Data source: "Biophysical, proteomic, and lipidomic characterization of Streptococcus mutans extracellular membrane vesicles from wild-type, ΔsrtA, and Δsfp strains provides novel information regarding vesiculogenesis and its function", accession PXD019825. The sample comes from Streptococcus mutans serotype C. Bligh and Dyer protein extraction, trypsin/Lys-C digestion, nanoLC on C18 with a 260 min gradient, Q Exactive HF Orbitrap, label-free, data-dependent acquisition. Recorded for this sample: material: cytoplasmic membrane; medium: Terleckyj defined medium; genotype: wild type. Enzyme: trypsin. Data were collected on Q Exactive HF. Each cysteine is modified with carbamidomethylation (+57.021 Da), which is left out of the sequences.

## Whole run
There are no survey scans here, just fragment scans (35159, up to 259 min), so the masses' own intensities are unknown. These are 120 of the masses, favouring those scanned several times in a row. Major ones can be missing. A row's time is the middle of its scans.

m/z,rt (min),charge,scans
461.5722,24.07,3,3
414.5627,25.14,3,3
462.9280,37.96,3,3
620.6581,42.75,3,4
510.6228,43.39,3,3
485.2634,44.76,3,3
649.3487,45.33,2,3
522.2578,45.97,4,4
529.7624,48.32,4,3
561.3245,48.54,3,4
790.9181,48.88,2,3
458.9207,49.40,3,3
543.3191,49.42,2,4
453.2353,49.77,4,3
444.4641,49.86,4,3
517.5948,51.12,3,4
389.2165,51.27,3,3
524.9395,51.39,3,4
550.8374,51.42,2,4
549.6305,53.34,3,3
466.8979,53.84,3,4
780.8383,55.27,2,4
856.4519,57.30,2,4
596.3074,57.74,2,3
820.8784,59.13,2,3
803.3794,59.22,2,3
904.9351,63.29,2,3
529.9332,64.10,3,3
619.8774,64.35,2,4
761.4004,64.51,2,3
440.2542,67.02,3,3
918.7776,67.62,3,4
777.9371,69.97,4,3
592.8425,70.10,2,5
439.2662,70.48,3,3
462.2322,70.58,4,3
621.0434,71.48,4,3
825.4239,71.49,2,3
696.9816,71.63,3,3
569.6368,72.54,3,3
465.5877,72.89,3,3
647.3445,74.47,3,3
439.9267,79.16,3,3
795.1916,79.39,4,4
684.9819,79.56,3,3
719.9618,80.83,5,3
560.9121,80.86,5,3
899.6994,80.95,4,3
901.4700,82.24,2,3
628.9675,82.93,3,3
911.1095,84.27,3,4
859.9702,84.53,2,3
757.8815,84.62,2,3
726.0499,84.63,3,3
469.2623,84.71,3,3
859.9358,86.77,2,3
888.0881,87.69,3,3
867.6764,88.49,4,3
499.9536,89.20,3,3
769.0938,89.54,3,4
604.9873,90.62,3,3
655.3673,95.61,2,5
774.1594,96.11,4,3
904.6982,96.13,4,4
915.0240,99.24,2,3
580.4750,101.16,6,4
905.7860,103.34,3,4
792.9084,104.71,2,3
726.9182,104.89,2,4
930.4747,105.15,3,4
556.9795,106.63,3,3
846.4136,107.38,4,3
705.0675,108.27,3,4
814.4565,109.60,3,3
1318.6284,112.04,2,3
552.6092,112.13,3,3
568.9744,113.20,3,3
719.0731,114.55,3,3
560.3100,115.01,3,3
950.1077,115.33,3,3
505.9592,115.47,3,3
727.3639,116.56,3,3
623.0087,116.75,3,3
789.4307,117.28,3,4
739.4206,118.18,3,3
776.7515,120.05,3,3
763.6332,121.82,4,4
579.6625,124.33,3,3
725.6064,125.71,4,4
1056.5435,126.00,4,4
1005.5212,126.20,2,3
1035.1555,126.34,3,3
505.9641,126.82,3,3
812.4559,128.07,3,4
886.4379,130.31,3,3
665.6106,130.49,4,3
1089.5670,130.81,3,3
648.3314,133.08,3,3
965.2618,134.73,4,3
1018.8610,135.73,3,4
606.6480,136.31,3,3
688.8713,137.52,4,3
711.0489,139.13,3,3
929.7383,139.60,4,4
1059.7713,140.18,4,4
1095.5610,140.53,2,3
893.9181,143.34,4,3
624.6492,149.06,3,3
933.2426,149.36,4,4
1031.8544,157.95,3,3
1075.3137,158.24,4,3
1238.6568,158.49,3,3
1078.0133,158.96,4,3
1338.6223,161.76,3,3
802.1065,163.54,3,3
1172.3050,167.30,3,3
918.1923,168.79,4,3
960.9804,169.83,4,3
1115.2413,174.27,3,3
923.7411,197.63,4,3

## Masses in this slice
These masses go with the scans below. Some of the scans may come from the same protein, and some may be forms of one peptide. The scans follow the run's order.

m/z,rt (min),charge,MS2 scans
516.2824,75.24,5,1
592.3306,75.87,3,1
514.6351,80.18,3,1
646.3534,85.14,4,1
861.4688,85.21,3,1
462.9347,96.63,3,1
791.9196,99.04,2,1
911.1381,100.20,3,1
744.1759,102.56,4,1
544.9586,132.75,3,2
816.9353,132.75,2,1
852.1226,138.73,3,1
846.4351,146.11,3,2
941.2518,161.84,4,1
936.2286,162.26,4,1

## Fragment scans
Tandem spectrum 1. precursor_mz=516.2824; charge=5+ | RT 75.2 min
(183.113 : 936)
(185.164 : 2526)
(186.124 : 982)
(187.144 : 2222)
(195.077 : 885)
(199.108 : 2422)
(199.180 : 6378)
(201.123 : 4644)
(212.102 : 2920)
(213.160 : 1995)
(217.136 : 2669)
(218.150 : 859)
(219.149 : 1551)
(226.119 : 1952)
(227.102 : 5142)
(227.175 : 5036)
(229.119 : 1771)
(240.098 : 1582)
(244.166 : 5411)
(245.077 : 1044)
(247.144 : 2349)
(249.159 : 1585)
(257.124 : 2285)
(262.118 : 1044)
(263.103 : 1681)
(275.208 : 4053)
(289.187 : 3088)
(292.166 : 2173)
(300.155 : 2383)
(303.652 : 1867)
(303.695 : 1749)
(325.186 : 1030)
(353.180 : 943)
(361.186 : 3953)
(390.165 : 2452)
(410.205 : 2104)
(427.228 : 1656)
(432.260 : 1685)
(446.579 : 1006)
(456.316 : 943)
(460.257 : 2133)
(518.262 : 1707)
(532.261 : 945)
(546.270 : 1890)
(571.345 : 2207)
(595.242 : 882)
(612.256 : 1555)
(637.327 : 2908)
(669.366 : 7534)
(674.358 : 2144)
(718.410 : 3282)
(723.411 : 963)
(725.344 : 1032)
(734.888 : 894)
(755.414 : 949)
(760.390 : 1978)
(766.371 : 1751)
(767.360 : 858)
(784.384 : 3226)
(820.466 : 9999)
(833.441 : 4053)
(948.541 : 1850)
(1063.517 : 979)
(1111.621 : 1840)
Ions assigned:
y2 +KK: 275.21
y6: 723.41
y7 +P: 820.47
y9 +YK: 1111.62
y11²⁺ +PE: 669.37
y11³⁺: 446.58
y12²⁺ +M: 734.89
b2 +QQ: 257.12
b4 +LG: 427.23
b7 +LDE: 784.38
b2-NH3: 240.10
b3-NH3: 353.18
b4-NH3: 410.21
b6-H2O: 637.33
b7-H2O: 766.37
b7-NH3: 767.36
int. PEY: 390.17
int. PEYK: 518.26
int. PPHVD: 546.27
int. PPHVDK: 674.36
Proposed sequence: QQLGLDEVLLMPEYKPPHVDKK
Conf.: good, 90%
Close rivals: none
Source protein: Probable nicotinate-nucleotide adenylyltransferase (nadD, Q8DSI6)

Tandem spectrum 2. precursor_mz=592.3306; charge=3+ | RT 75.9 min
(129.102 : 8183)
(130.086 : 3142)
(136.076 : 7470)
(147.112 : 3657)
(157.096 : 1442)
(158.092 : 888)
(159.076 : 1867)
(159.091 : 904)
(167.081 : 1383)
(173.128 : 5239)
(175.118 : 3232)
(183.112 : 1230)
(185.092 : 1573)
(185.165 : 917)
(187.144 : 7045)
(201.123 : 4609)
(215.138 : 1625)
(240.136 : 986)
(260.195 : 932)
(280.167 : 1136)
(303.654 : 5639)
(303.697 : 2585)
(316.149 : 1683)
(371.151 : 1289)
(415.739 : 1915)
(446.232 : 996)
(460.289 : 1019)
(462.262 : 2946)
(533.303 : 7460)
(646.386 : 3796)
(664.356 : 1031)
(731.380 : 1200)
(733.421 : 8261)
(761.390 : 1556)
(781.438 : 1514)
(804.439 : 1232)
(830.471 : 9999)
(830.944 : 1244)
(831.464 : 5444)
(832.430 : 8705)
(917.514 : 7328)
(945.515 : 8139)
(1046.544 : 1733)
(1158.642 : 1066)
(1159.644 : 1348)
Ions assigned:
y1 +R: 175.12
y4 +SIS: 462.26
y5 +A: 533.30
y6 +I: 646.39
y7 +S: 733.42
y8 +P: 830.47
y8²⁺: 415.74
b2 +TL: 215.14
b7: 761.39
b8 +A: 832.43
b9 +L: 945.52
y1-NH3: 158.09
a2: 187.14
a8: 804.44
a9: 917.51
int. PS-CO: 157.10
int. AS: 159.08
int. PS-H2O: 167.08
int. SI-CO: 173.13
int. SI-H2O: 183.11
int. PS: 185.09
int. SI: 201.12
Proposed sequence: TLGFRGEALPSIASISR
Conf.: firm, 99%
Close rivals: none
Source protein: DNA mismatch repair protein MutL (mutL, A0AAX1K1X2)

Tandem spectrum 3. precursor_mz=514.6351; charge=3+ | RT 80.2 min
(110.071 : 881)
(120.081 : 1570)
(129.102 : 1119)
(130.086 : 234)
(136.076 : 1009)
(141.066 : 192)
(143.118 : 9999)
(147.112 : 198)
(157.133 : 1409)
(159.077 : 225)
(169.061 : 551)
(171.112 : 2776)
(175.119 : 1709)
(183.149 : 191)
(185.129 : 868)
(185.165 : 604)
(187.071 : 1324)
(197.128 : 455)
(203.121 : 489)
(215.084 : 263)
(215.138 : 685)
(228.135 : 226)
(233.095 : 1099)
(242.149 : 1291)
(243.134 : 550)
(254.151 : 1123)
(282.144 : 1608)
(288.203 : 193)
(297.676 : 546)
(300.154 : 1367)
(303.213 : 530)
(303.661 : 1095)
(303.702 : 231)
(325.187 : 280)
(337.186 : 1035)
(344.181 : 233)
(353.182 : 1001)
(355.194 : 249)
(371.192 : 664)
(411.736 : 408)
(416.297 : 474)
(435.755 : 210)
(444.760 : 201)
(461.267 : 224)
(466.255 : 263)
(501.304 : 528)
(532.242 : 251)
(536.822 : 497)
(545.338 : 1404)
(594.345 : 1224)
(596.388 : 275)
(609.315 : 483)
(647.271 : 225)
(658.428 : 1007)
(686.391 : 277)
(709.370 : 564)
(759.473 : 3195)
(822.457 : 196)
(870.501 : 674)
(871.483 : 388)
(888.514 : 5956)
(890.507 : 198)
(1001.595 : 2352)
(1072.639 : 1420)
Ions assigned:
y1 +R: 175.12
y2 +K: 303.21
y3 +L: 416.30
y4 +E: 545.34
y5 +I: 658.43
y6 +T: 759.47
y7 +E: 888.51
y7²⁺: 444.76
y8 +I: 1001.60
y8²⁺: 501.30
y9 +A: 1072.64
y9²⁺: 536.82
y12²⁺ +EGL: 686.39
b2 +GI: 171.11
b3 +E: 300.15
y7-H2O: 870.50
y7-NH3: 871.48
y7-H2O²⁺: 435.76
b3-H2O: 282.14
a2: 143.12
int. LA-CO: 157.13
int. EG-CO: 159.08
int. EG-H2O: 169.06
int. LA: 185.13
int. EG: 187.07
int. TI-H2O: 197.13
int. TI: 215.14
int. GLA: 242.15
int. IE: 243.13
int. IET: 344.18
int. EGLA: 371.19
Proposed sequence: GIEGLAIETIELKR
Conf.: firm, 99%
Close rivals: none
Source protein: Probable nicotinate-nucleotide adenylyltransferase (nadD, Q8DSI6)

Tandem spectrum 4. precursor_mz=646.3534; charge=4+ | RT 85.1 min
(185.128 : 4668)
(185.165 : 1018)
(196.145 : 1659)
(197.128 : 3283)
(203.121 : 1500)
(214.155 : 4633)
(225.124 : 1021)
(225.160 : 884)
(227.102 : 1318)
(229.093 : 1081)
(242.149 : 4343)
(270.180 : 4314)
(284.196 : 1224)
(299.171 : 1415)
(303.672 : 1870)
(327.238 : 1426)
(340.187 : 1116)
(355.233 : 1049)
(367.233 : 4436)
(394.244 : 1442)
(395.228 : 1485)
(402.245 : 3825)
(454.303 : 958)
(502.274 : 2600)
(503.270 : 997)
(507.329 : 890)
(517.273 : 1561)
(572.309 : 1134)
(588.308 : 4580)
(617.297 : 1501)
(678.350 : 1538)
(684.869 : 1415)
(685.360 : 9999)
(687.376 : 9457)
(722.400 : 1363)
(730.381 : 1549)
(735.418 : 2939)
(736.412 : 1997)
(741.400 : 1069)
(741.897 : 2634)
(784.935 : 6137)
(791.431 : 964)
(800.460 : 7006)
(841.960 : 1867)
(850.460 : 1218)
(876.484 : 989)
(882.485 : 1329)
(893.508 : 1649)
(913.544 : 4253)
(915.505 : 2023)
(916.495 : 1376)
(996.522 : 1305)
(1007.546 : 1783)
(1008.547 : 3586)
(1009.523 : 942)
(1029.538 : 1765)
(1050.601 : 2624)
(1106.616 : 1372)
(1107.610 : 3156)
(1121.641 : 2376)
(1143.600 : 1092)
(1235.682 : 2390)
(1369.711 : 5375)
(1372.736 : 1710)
Ions assigned:
y3 +QVR: 402.25
y4 +D: 517.27
y5 +A: 588.31
y6 +V: 687.38
y7 +L: 800.46
y8 +L: 913.54
y9 +H: 1050.60
y10 +A: 1121.64
y11 +N: 1235.68
y12 +H: 1372.74
y13²⁺ +V: 736.41
y14²⁺ +P: 784.94
y15²⁺ +N: 841.96
y19²⁺: 1029.54
b2 +QI: 242.15
b3 +G: 299.17
b2-NH3: 225.12
b4-H2O: 394.24
b4-NH3: 395.23
b5-H2O: 507.33
b8-H2O: 735.42
b9-H2O: 882.49
b10-H2O: 996.52
a2: 214.16
int. PV: 197.13
int. GGN: 229.09
int. IGI: 284.20
Proposed sequence: QIGILGGNFNPVHNAHLLVADQVR
Conf.: firm, 99%
Close rivals: none
Source protein: Probable nicotinate-nucleotide adenylyltransferase (nadD, Q8DSI6)
Probable co-eluting peptide: AIGLVIPELNGKLDGAAQR (3+), giving b2 185.13, b4 355.23, b5 454.30, y5 502.27, y6 617.30, y7 730.38

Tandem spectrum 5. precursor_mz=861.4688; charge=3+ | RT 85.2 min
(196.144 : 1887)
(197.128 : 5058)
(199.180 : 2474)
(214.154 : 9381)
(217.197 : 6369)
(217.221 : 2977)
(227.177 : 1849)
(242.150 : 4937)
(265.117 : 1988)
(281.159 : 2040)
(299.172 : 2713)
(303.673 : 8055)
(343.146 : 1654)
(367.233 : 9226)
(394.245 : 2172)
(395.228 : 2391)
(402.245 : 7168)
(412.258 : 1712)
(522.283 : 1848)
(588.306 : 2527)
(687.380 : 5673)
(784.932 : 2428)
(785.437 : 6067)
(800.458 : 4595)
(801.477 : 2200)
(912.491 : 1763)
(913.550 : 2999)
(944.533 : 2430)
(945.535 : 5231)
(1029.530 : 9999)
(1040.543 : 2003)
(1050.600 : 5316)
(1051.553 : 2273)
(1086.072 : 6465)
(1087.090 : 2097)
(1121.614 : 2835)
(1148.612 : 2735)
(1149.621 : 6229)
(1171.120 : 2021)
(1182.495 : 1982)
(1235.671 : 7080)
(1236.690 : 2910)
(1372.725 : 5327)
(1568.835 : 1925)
Same neutral mass as scan 4, at another charge and at about the same time. Shared peaks include that scan's y6, y7, y8, y9, y11, y12, y14²⁺ and y19²⁺.
Ions assigned:
y3 +QVR: 402.25
y5 +AD: 588.31
y6 +V: 687.38
y7 +L: 800.46
y8 +L: 913.55
y9 +H: 1050.60
y11 +NA: 1235.67
y12 +H: 1372.73
y14 +PV: 1568.84
y14²⁺: 784.93
y19²⁺: 1029.53
y20²⁺ +L: 1086.07
y22²⁺ +GI: 1171.12
b2 +QI: 242.15
b3 +G: 299.17
b4 +I: 412.26
b3-H2O: 281.16
b4-H2O: 394.25
b4-NH3: 395.23
a2: 214.15
int. PV: 197.13
Proposed sequence: QIGILGGNFNPVHNAHLLVADQVR
Conf.: firm, 99%
Close rivals: none
Source protein: Probable nicotinate-nucleotide adenylyltransferase (nadD, Q8DSI6)

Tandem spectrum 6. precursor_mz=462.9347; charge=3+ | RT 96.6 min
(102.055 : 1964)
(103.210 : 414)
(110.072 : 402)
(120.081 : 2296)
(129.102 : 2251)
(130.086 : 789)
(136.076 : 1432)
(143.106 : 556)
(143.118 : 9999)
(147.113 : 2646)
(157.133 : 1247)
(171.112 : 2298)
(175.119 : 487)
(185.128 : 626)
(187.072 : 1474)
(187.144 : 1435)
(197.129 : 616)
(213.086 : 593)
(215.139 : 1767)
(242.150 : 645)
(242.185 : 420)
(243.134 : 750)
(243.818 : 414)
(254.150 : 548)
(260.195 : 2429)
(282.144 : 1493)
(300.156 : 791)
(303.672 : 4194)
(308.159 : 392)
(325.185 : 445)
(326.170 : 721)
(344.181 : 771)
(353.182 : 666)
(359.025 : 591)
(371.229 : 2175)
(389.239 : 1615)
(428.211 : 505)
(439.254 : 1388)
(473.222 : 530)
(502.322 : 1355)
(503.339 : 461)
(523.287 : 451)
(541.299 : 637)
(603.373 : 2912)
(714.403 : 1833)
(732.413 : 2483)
Ions assigned:
y1 +K: 147.11
y2 +L: 260.20
y3 +E: 389.24
y4 +I: 502.32
y5 +T: 603.37
y6 +E: 732.41
b2 +GI: 171.11
b3 +E: 300.16
b6 +GLA: 541.30
y1-H2O: 129.10
y1-NH3: 130.09
y2-H2O: 242.19
y3-H2O: 371.23
y6-H2O: 714.40
b3-H2O: 282.14
b6-H2O: 523.29
a2: 143.12
int. LA-CO: 157.13
int. LA: 185.13
int. EG: 187.07
int. TI-CO: 187.14
int. TI-H2O: 197.13
int. TI: 215.14
int. GLA: 242.15
int. IE: 243.13
int. IET-H2O: 326.17
int. IET: 344.18
int. ETIE: 473.22
imm(E): 102.06
Proposed sequence: GIEGLAIETIELK selected as M+1
Conf.: firm, 99%
Close rivals: none
Source protein: Probable nicotinate-nucleotide adenylyltransferase (nadD, Q8DSI6)

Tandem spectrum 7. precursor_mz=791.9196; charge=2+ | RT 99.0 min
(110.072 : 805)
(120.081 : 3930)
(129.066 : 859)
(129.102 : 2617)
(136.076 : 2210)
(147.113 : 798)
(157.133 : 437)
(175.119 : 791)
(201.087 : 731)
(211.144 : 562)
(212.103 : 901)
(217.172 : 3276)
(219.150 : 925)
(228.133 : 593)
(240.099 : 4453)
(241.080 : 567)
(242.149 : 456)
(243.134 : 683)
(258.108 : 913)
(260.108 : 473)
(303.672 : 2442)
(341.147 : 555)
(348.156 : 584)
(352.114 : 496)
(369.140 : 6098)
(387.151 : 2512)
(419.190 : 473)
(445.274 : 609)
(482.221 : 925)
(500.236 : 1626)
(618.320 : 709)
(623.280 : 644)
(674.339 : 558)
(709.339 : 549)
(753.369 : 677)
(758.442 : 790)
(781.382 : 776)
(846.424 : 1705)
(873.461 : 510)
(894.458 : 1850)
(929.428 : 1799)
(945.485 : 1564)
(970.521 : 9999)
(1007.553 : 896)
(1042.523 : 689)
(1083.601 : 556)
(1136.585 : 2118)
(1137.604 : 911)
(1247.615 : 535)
Ions assigned:
y1 +K: 147.11
y4 +NLA: 445.27
y7 +ALE: 758.44
y8 +D: 873.46
y9 +P: 970.52
y10 +I: 1083.60
b2 +EQ: 258.11
b3 +E: 387.15
b4 +L: 500.24
y1-H2O: 129.10
b2-H2O: 240.10
b2-NH3: 241.08
b3-H2O: 369.14
b4-H2O: 482.22
int. IP: 211.14
int. NL: 228.13
int. EL: 243.13
Proposed sequence: EQELIPDALENLAK
Conf.: firm, 99%
Close rivals: none
Source protein: DNA mismatch repair protein MutL (mutL, A0AAX1K1X2)

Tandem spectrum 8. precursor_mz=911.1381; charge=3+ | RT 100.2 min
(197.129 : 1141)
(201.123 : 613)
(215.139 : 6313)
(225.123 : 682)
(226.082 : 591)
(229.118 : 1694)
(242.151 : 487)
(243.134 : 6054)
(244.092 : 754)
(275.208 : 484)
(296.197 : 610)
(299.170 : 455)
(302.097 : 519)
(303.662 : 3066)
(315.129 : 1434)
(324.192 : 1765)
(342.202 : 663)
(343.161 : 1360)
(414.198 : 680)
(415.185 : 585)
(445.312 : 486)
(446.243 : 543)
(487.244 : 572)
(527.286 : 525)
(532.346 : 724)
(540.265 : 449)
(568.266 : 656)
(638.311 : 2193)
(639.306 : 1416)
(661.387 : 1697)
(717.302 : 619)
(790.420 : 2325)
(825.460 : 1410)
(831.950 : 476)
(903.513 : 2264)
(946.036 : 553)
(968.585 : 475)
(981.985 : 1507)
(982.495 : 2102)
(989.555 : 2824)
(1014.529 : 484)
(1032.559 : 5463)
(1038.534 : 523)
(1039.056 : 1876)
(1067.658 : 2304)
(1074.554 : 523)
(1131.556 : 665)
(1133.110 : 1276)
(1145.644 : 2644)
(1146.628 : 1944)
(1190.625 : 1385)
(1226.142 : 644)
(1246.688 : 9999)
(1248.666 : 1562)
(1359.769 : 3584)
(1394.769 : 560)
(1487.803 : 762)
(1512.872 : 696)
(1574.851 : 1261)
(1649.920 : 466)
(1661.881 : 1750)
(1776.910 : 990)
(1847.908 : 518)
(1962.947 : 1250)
Ions assigned:
y2 +KK: 275.21
y4 +GL: 445.31
y5 +S: 532.35
y6 +E: 661.39
y7 +E: 790.42
y8 +I: 903.51
y9 +E: 1032.56
y10 +I: 1145.64
y11 +T: 1246.69
y12 +I: 1359.77
y13 +Q: 1487.80
y14 +S: 1574.85
y15 +S: 1661.88
y16 +D: 1776.91
y18²⁺ +DA: 981.99
y19²⁺ +I: 1038.53
b2 +EL: 243.13
b3 +V: 342.20
y9-H2O: 1014.53
b2-H2O: 225.12
b3-H2O: 324.19
b5-NH3: 568.27
b6-H2O: 638.31
b6-NH3: 639.31
a2: 215.14
int. VE-CO: 201.12
int. EN-H2O: 226.08
int. VE: 229.12
int. QI: 242.15
int. EN: 244.09
int. NAI: 299.17
int. DAD: 302.10
int. ENA: 315.13
int. VEN: 343.16
int. VENA: 414.20
y18²⁺ 13C: 982.50
Proposed sequence: ELVENAIDADSSQITIEIEESGLKK
Conf.: firm, 99%
Close rivals: none
Source protein: DNA mismatch repair protein MutL (mutL, A0AAX1K1X2)

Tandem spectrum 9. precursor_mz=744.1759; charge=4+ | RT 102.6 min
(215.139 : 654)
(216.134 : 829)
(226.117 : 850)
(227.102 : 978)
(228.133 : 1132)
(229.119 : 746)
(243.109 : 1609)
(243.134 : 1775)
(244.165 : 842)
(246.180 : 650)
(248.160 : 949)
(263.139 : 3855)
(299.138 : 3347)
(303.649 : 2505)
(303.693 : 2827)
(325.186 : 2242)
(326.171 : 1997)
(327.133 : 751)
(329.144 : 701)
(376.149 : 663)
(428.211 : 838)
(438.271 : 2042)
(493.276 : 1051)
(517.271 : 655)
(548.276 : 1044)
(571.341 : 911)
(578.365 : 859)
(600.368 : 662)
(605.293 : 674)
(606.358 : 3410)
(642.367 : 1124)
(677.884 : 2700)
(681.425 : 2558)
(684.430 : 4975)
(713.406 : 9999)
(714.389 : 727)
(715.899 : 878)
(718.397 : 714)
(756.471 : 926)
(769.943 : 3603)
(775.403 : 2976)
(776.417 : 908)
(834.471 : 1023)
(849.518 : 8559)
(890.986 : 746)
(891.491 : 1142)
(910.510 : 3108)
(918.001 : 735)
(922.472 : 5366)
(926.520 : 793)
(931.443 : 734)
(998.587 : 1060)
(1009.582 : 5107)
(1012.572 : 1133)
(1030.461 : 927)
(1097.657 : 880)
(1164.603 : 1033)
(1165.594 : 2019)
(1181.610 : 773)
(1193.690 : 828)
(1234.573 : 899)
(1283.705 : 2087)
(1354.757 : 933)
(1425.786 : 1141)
Ions assigned:
y2 +VK: 246.18
y6: 600.37
y7 +R: 756.47
y9 +IE: 998.59
y10 +V: 1097.66
y12 +GE: 1283.71
y12²⁺: 642.37
y13 +A: 1354.76
y13²⁺: 677.88
y14 +A: 1425.79
y14²⁺: 713.41
y15²⁺ +I: 769.94
y17²⁺ +NQ: 890.99
y18²⁺ +A: 926.52
b2 +SK: 216.13
b5 +IIE: 571.34
b6 +L: 684.43
b8 +PE: 910.51
b9 +V: 1009.58
b13²⁺: 718.40
y18-NH3²⁺: 918.00
y23-NH3²⁺: 1193.69
int. PEV: 326.17
int. AAGE: 329.14
y17²⁺ 13C: 891.49
Proposed sequence: SKIIELPEVLANQIAAGEVIERPASVVK
Conf.: good, 90%
Close rivals: none
Source protein: DNA mismatch repair protein MutL (mutL, A0AAX1K1X2)

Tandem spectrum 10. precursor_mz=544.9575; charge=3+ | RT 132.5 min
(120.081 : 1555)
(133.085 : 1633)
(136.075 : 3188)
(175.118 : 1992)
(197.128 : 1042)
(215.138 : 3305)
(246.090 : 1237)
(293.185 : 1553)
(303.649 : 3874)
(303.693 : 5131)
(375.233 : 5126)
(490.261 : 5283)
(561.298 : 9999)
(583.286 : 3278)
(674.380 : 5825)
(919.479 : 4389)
Ions assigned:
y1 +R: 175.12
y3 +SL: 375.23
y4 +D: 490.26
y5 +A: 561.30
y6 +I: 674.38
y9 +SSA: 919.48
b5-H2O: 583.29
a2: 215.14
int. MN: 246.09
Proposed sequence: ELMNLISSAIADSLR
Conf.: good, 90%
Close rivals: none
Source protein: DNA mismatch repair protein MutL (mutL, A0AAX1K1X2)

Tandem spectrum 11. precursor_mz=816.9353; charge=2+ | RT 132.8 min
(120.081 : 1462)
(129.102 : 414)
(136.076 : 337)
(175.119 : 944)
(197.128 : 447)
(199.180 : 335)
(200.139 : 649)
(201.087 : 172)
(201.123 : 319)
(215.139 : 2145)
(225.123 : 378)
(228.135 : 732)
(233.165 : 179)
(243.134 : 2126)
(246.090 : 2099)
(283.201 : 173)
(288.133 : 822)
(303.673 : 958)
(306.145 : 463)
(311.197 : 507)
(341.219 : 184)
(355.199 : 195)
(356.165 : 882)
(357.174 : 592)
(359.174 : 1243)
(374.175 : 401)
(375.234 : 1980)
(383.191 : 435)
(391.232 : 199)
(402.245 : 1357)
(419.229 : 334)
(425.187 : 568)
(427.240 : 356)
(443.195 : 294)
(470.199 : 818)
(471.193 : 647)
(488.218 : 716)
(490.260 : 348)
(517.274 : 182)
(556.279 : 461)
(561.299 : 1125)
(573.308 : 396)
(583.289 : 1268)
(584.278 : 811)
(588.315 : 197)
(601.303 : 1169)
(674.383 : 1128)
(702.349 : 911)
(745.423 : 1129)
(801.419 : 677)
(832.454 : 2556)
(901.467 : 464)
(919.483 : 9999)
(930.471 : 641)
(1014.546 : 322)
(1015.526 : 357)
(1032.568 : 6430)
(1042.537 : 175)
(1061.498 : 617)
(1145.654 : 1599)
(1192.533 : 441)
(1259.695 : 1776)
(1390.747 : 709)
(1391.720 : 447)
Same neutral mass as scan 10, at another charge and at about the same time. The peaks in common include scan 10's y1, y3, y4, y5, y6 and y9.
Ions assigned:
y1 +R: 175.12
y3 +SL: 375.23
y4 +D: 490.26
y5 +A: 561.30
y6 +I: 674.38
y7 +A: 745.42
y8 +S: 832.45
y9 +S: 919.48
y10 +I: 1032.57
y11 +L: 1145.65
y12 +N: 1259.70
y13 +M: 1390.75
b2 +EL: 243.13
b3 +M: 374.18
b4 +N: 488.22
b5 +L: 601.30
b7 +IS: 801.42
y9-H2O: 901.47
b2-H2O: 225.12
b3-H2O: 356.17
b4-NH3: 471.19
b5-H2O: 583.29
b5-NH3: 584.28
a2: 215.14
a5: 573.31
int. NL-CO: 200.14
int. IS: 201.12
int. NL: 228.14
int. MN: 246.09
int. NLI: 341.22
int. LMN: 359.17
Proposed sequence: ELMNLISSAIADSLR
Conf.: firm, 99%
Close rivals: none
Source protein: DNA mismatch repair protein MutL (mutL, A0AAX1K1X2)

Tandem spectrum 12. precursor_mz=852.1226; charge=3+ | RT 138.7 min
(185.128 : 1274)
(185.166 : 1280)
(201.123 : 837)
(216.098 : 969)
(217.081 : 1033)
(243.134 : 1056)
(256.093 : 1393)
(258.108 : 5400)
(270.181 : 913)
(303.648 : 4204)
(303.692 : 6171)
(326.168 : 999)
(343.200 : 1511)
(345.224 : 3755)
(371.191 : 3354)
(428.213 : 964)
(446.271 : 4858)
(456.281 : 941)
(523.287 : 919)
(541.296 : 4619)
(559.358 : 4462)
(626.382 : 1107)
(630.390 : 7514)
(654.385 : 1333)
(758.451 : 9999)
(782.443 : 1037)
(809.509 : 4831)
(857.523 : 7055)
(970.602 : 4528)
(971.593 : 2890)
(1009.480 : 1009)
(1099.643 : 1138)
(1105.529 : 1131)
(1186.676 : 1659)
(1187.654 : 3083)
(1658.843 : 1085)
Ions assigned: no ion series assigned
Proposed sequence: unassigned

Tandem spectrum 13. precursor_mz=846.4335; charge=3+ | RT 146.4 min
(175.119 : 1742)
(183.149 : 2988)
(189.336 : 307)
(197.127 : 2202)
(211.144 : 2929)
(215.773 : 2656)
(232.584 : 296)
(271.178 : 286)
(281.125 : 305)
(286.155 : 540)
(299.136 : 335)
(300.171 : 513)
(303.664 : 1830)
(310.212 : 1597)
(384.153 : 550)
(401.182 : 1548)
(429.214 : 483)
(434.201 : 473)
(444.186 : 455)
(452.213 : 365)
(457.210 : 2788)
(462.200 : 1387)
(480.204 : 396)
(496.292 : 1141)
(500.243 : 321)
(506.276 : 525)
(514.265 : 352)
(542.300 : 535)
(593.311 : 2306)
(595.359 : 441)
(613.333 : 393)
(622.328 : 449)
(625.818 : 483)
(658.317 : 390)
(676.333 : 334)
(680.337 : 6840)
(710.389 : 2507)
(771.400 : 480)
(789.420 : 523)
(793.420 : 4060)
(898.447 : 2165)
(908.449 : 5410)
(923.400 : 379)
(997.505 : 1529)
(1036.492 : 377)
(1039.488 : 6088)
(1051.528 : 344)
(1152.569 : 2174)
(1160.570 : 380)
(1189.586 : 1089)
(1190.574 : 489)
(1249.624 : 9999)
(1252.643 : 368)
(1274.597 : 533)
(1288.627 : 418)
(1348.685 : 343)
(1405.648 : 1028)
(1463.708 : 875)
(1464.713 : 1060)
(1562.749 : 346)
Ions assigned:
y1 +R: 175.12
y4 +SMI: 506.28
y5 +S: 593.31
y6 +S: 680.34
y7 +I: 793.42
y8 +D: 908.45
y9 +M: 1039.49
y10 +L: 1152.57
y11 +P: 1249.62
y12 +V: 1348.69
y13 +D: 1463.71
b5: 480.20
b7 +PV: 676.33
b8 +I: 789.42
b11 +WVD: 1189.59
y2-NH3: 271.18
b4-H2O: 299.14
b5-H2O: 462.20
b7-H2O: 658.32
b8-H2O: 771.40
a5: 452.21
int. PL-CO: 183.15
int. PV: 197.13
int. PL: 211.14
int. WV: 286.16
int. IW: 300.17
int. PVI: 310.21
int. WVD: 401.18
int. PLMD: 457.21
int. PVIW: 496.29
int. IWVD: 514.27
int. PVIWV: 595.36
int. PVIWVD: 710.39
y13 13C: 1464.71
Proposed sequence: AGTSYPVIWVDVPLMDISSSMIR
Conf.: firm, 99%
Close rivals: none
Source protein: Probable nicotinate-nucleotide adenylyltransferase (nadD, Q8DSI6)

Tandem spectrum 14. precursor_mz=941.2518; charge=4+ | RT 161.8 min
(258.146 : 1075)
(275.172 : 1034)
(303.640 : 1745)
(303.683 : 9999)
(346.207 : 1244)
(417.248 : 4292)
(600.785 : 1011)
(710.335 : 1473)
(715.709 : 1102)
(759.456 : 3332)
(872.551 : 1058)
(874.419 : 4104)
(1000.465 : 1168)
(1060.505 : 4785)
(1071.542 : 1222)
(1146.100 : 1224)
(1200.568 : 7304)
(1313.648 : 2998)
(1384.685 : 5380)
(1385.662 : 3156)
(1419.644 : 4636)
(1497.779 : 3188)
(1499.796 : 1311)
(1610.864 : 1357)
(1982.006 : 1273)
Ions assigned:
y7: 759.46
y8 +I: 872.55
b20²⁺: 1146.10
Proposed sequence: ELIKVTLLQNTDEDIHEVAEILEDEIGLETVLK
Conf.: tentative, 60%
Close rivals: none
Source protein: CRM domain-containing protein (SMU_1800c, Q8DSI5), if the peptide is right

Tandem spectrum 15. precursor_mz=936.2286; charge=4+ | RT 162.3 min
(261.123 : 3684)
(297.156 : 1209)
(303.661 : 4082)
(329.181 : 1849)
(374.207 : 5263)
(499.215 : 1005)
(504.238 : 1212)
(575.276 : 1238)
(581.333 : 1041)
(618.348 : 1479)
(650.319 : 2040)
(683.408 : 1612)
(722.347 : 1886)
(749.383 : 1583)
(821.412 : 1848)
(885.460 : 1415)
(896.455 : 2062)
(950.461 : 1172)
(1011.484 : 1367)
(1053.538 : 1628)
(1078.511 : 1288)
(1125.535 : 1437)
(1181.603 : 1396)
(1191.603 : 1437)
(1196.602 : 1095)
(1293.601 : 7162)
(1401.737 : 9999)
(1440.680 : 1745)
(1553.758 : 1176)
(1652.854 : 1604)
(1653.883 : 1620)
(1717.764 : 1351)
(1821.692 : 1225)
Ions assigned:
y5: 618.35
y6 +M: 749.38
y7 +F: 896.46
y8 +D: 1011.48
y9 +N: 1125.54
y11 +PA: 1293.60
y12 +F: 1440.68
b15: 1652.85
b10-H2O: 1053.54
b11-H2O: 1181.60
b27-H2O²⁺: 1553.76
int. PYL: 374.21
int. PYLFE: 650.32
Proposed sequence: DKIGEVDNSLQQLLVPYLFEFPANDFMTLQEK
Conf.: good, 90%
Close rivals: none
Source protein: DNA mismatch repair protein MutL (mutL, A0AAX1K1X2)
Probable co-eluting peptide: SAGLIQISDPAQLLPIIQEVFANNEK (3+), giving b4 329.18, y4 504.24, y5 575.28, b7 683.41, y6 722.35, y7 821.41, y8 950.46, y9 1078.51, y10 1191.60, y12 1401.74

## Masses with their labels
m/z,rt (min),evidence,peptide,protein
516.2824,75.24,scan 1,QQLGLDEVLLMPEYKPPHVDKK,nadD
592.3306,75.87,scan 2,TLGFRGEALPSIASISR,mutL
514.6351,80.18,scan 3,GIEGLAIETIELKR,nadD
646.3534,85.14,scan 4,QIGILGGNFNPVHNAHLLVADQVR,nadD
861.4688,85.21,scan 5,QIGILGGNFNPVHNAHLLVADQVR,nadD
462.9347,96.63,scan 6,GIEGLAIETIELK selected as M+1,nadD
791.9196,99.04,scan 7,EQELIPDALENLAK,mutL
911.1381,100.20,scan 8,ELVENAIDADSSQITIEIEESGLKK,mutL
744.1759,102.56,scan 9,SKIIELPEVLANQIAAGEVIERPASVVK,mutL
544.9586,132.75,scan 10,ELMNLISSAIADSLR,mutL
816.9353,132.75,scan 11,ELMNLISSAIADSLR,mutL
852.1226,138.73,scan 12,no label,-
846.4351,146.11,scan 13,AGTSYPVIWVDVPLMDISSSMIR,nadD
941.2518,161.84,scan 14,ELIKVTLLQNTDEDIHEVAEILEDEIGLETVLK (uncertain),"CRM domain-containing protein (Q8DSI5), if the peptide is right"
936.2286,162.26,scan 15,DKIGEVDNSLQQLLVPYLFEFPANDFMTLQEK,mutL

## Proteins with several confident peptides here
- Scans 1, 3, 4, 5, 6 and 13: 5 peptides of Probable nicotinate-nucleotide adenylyltransferase (nadD, Q8DSI6). These scans cover residues 25-70, 88-101 and 160-182 of its 210 residues.
- Scans 2, 7, 8, 9, 10, 11 and 15: 6 peptides of DNA mismatch repair protein MutL (mutL, A0AAX1K1X2). These scans cover residues 2-54, 92-108, 313-341 and 489-520 of its 651 residues.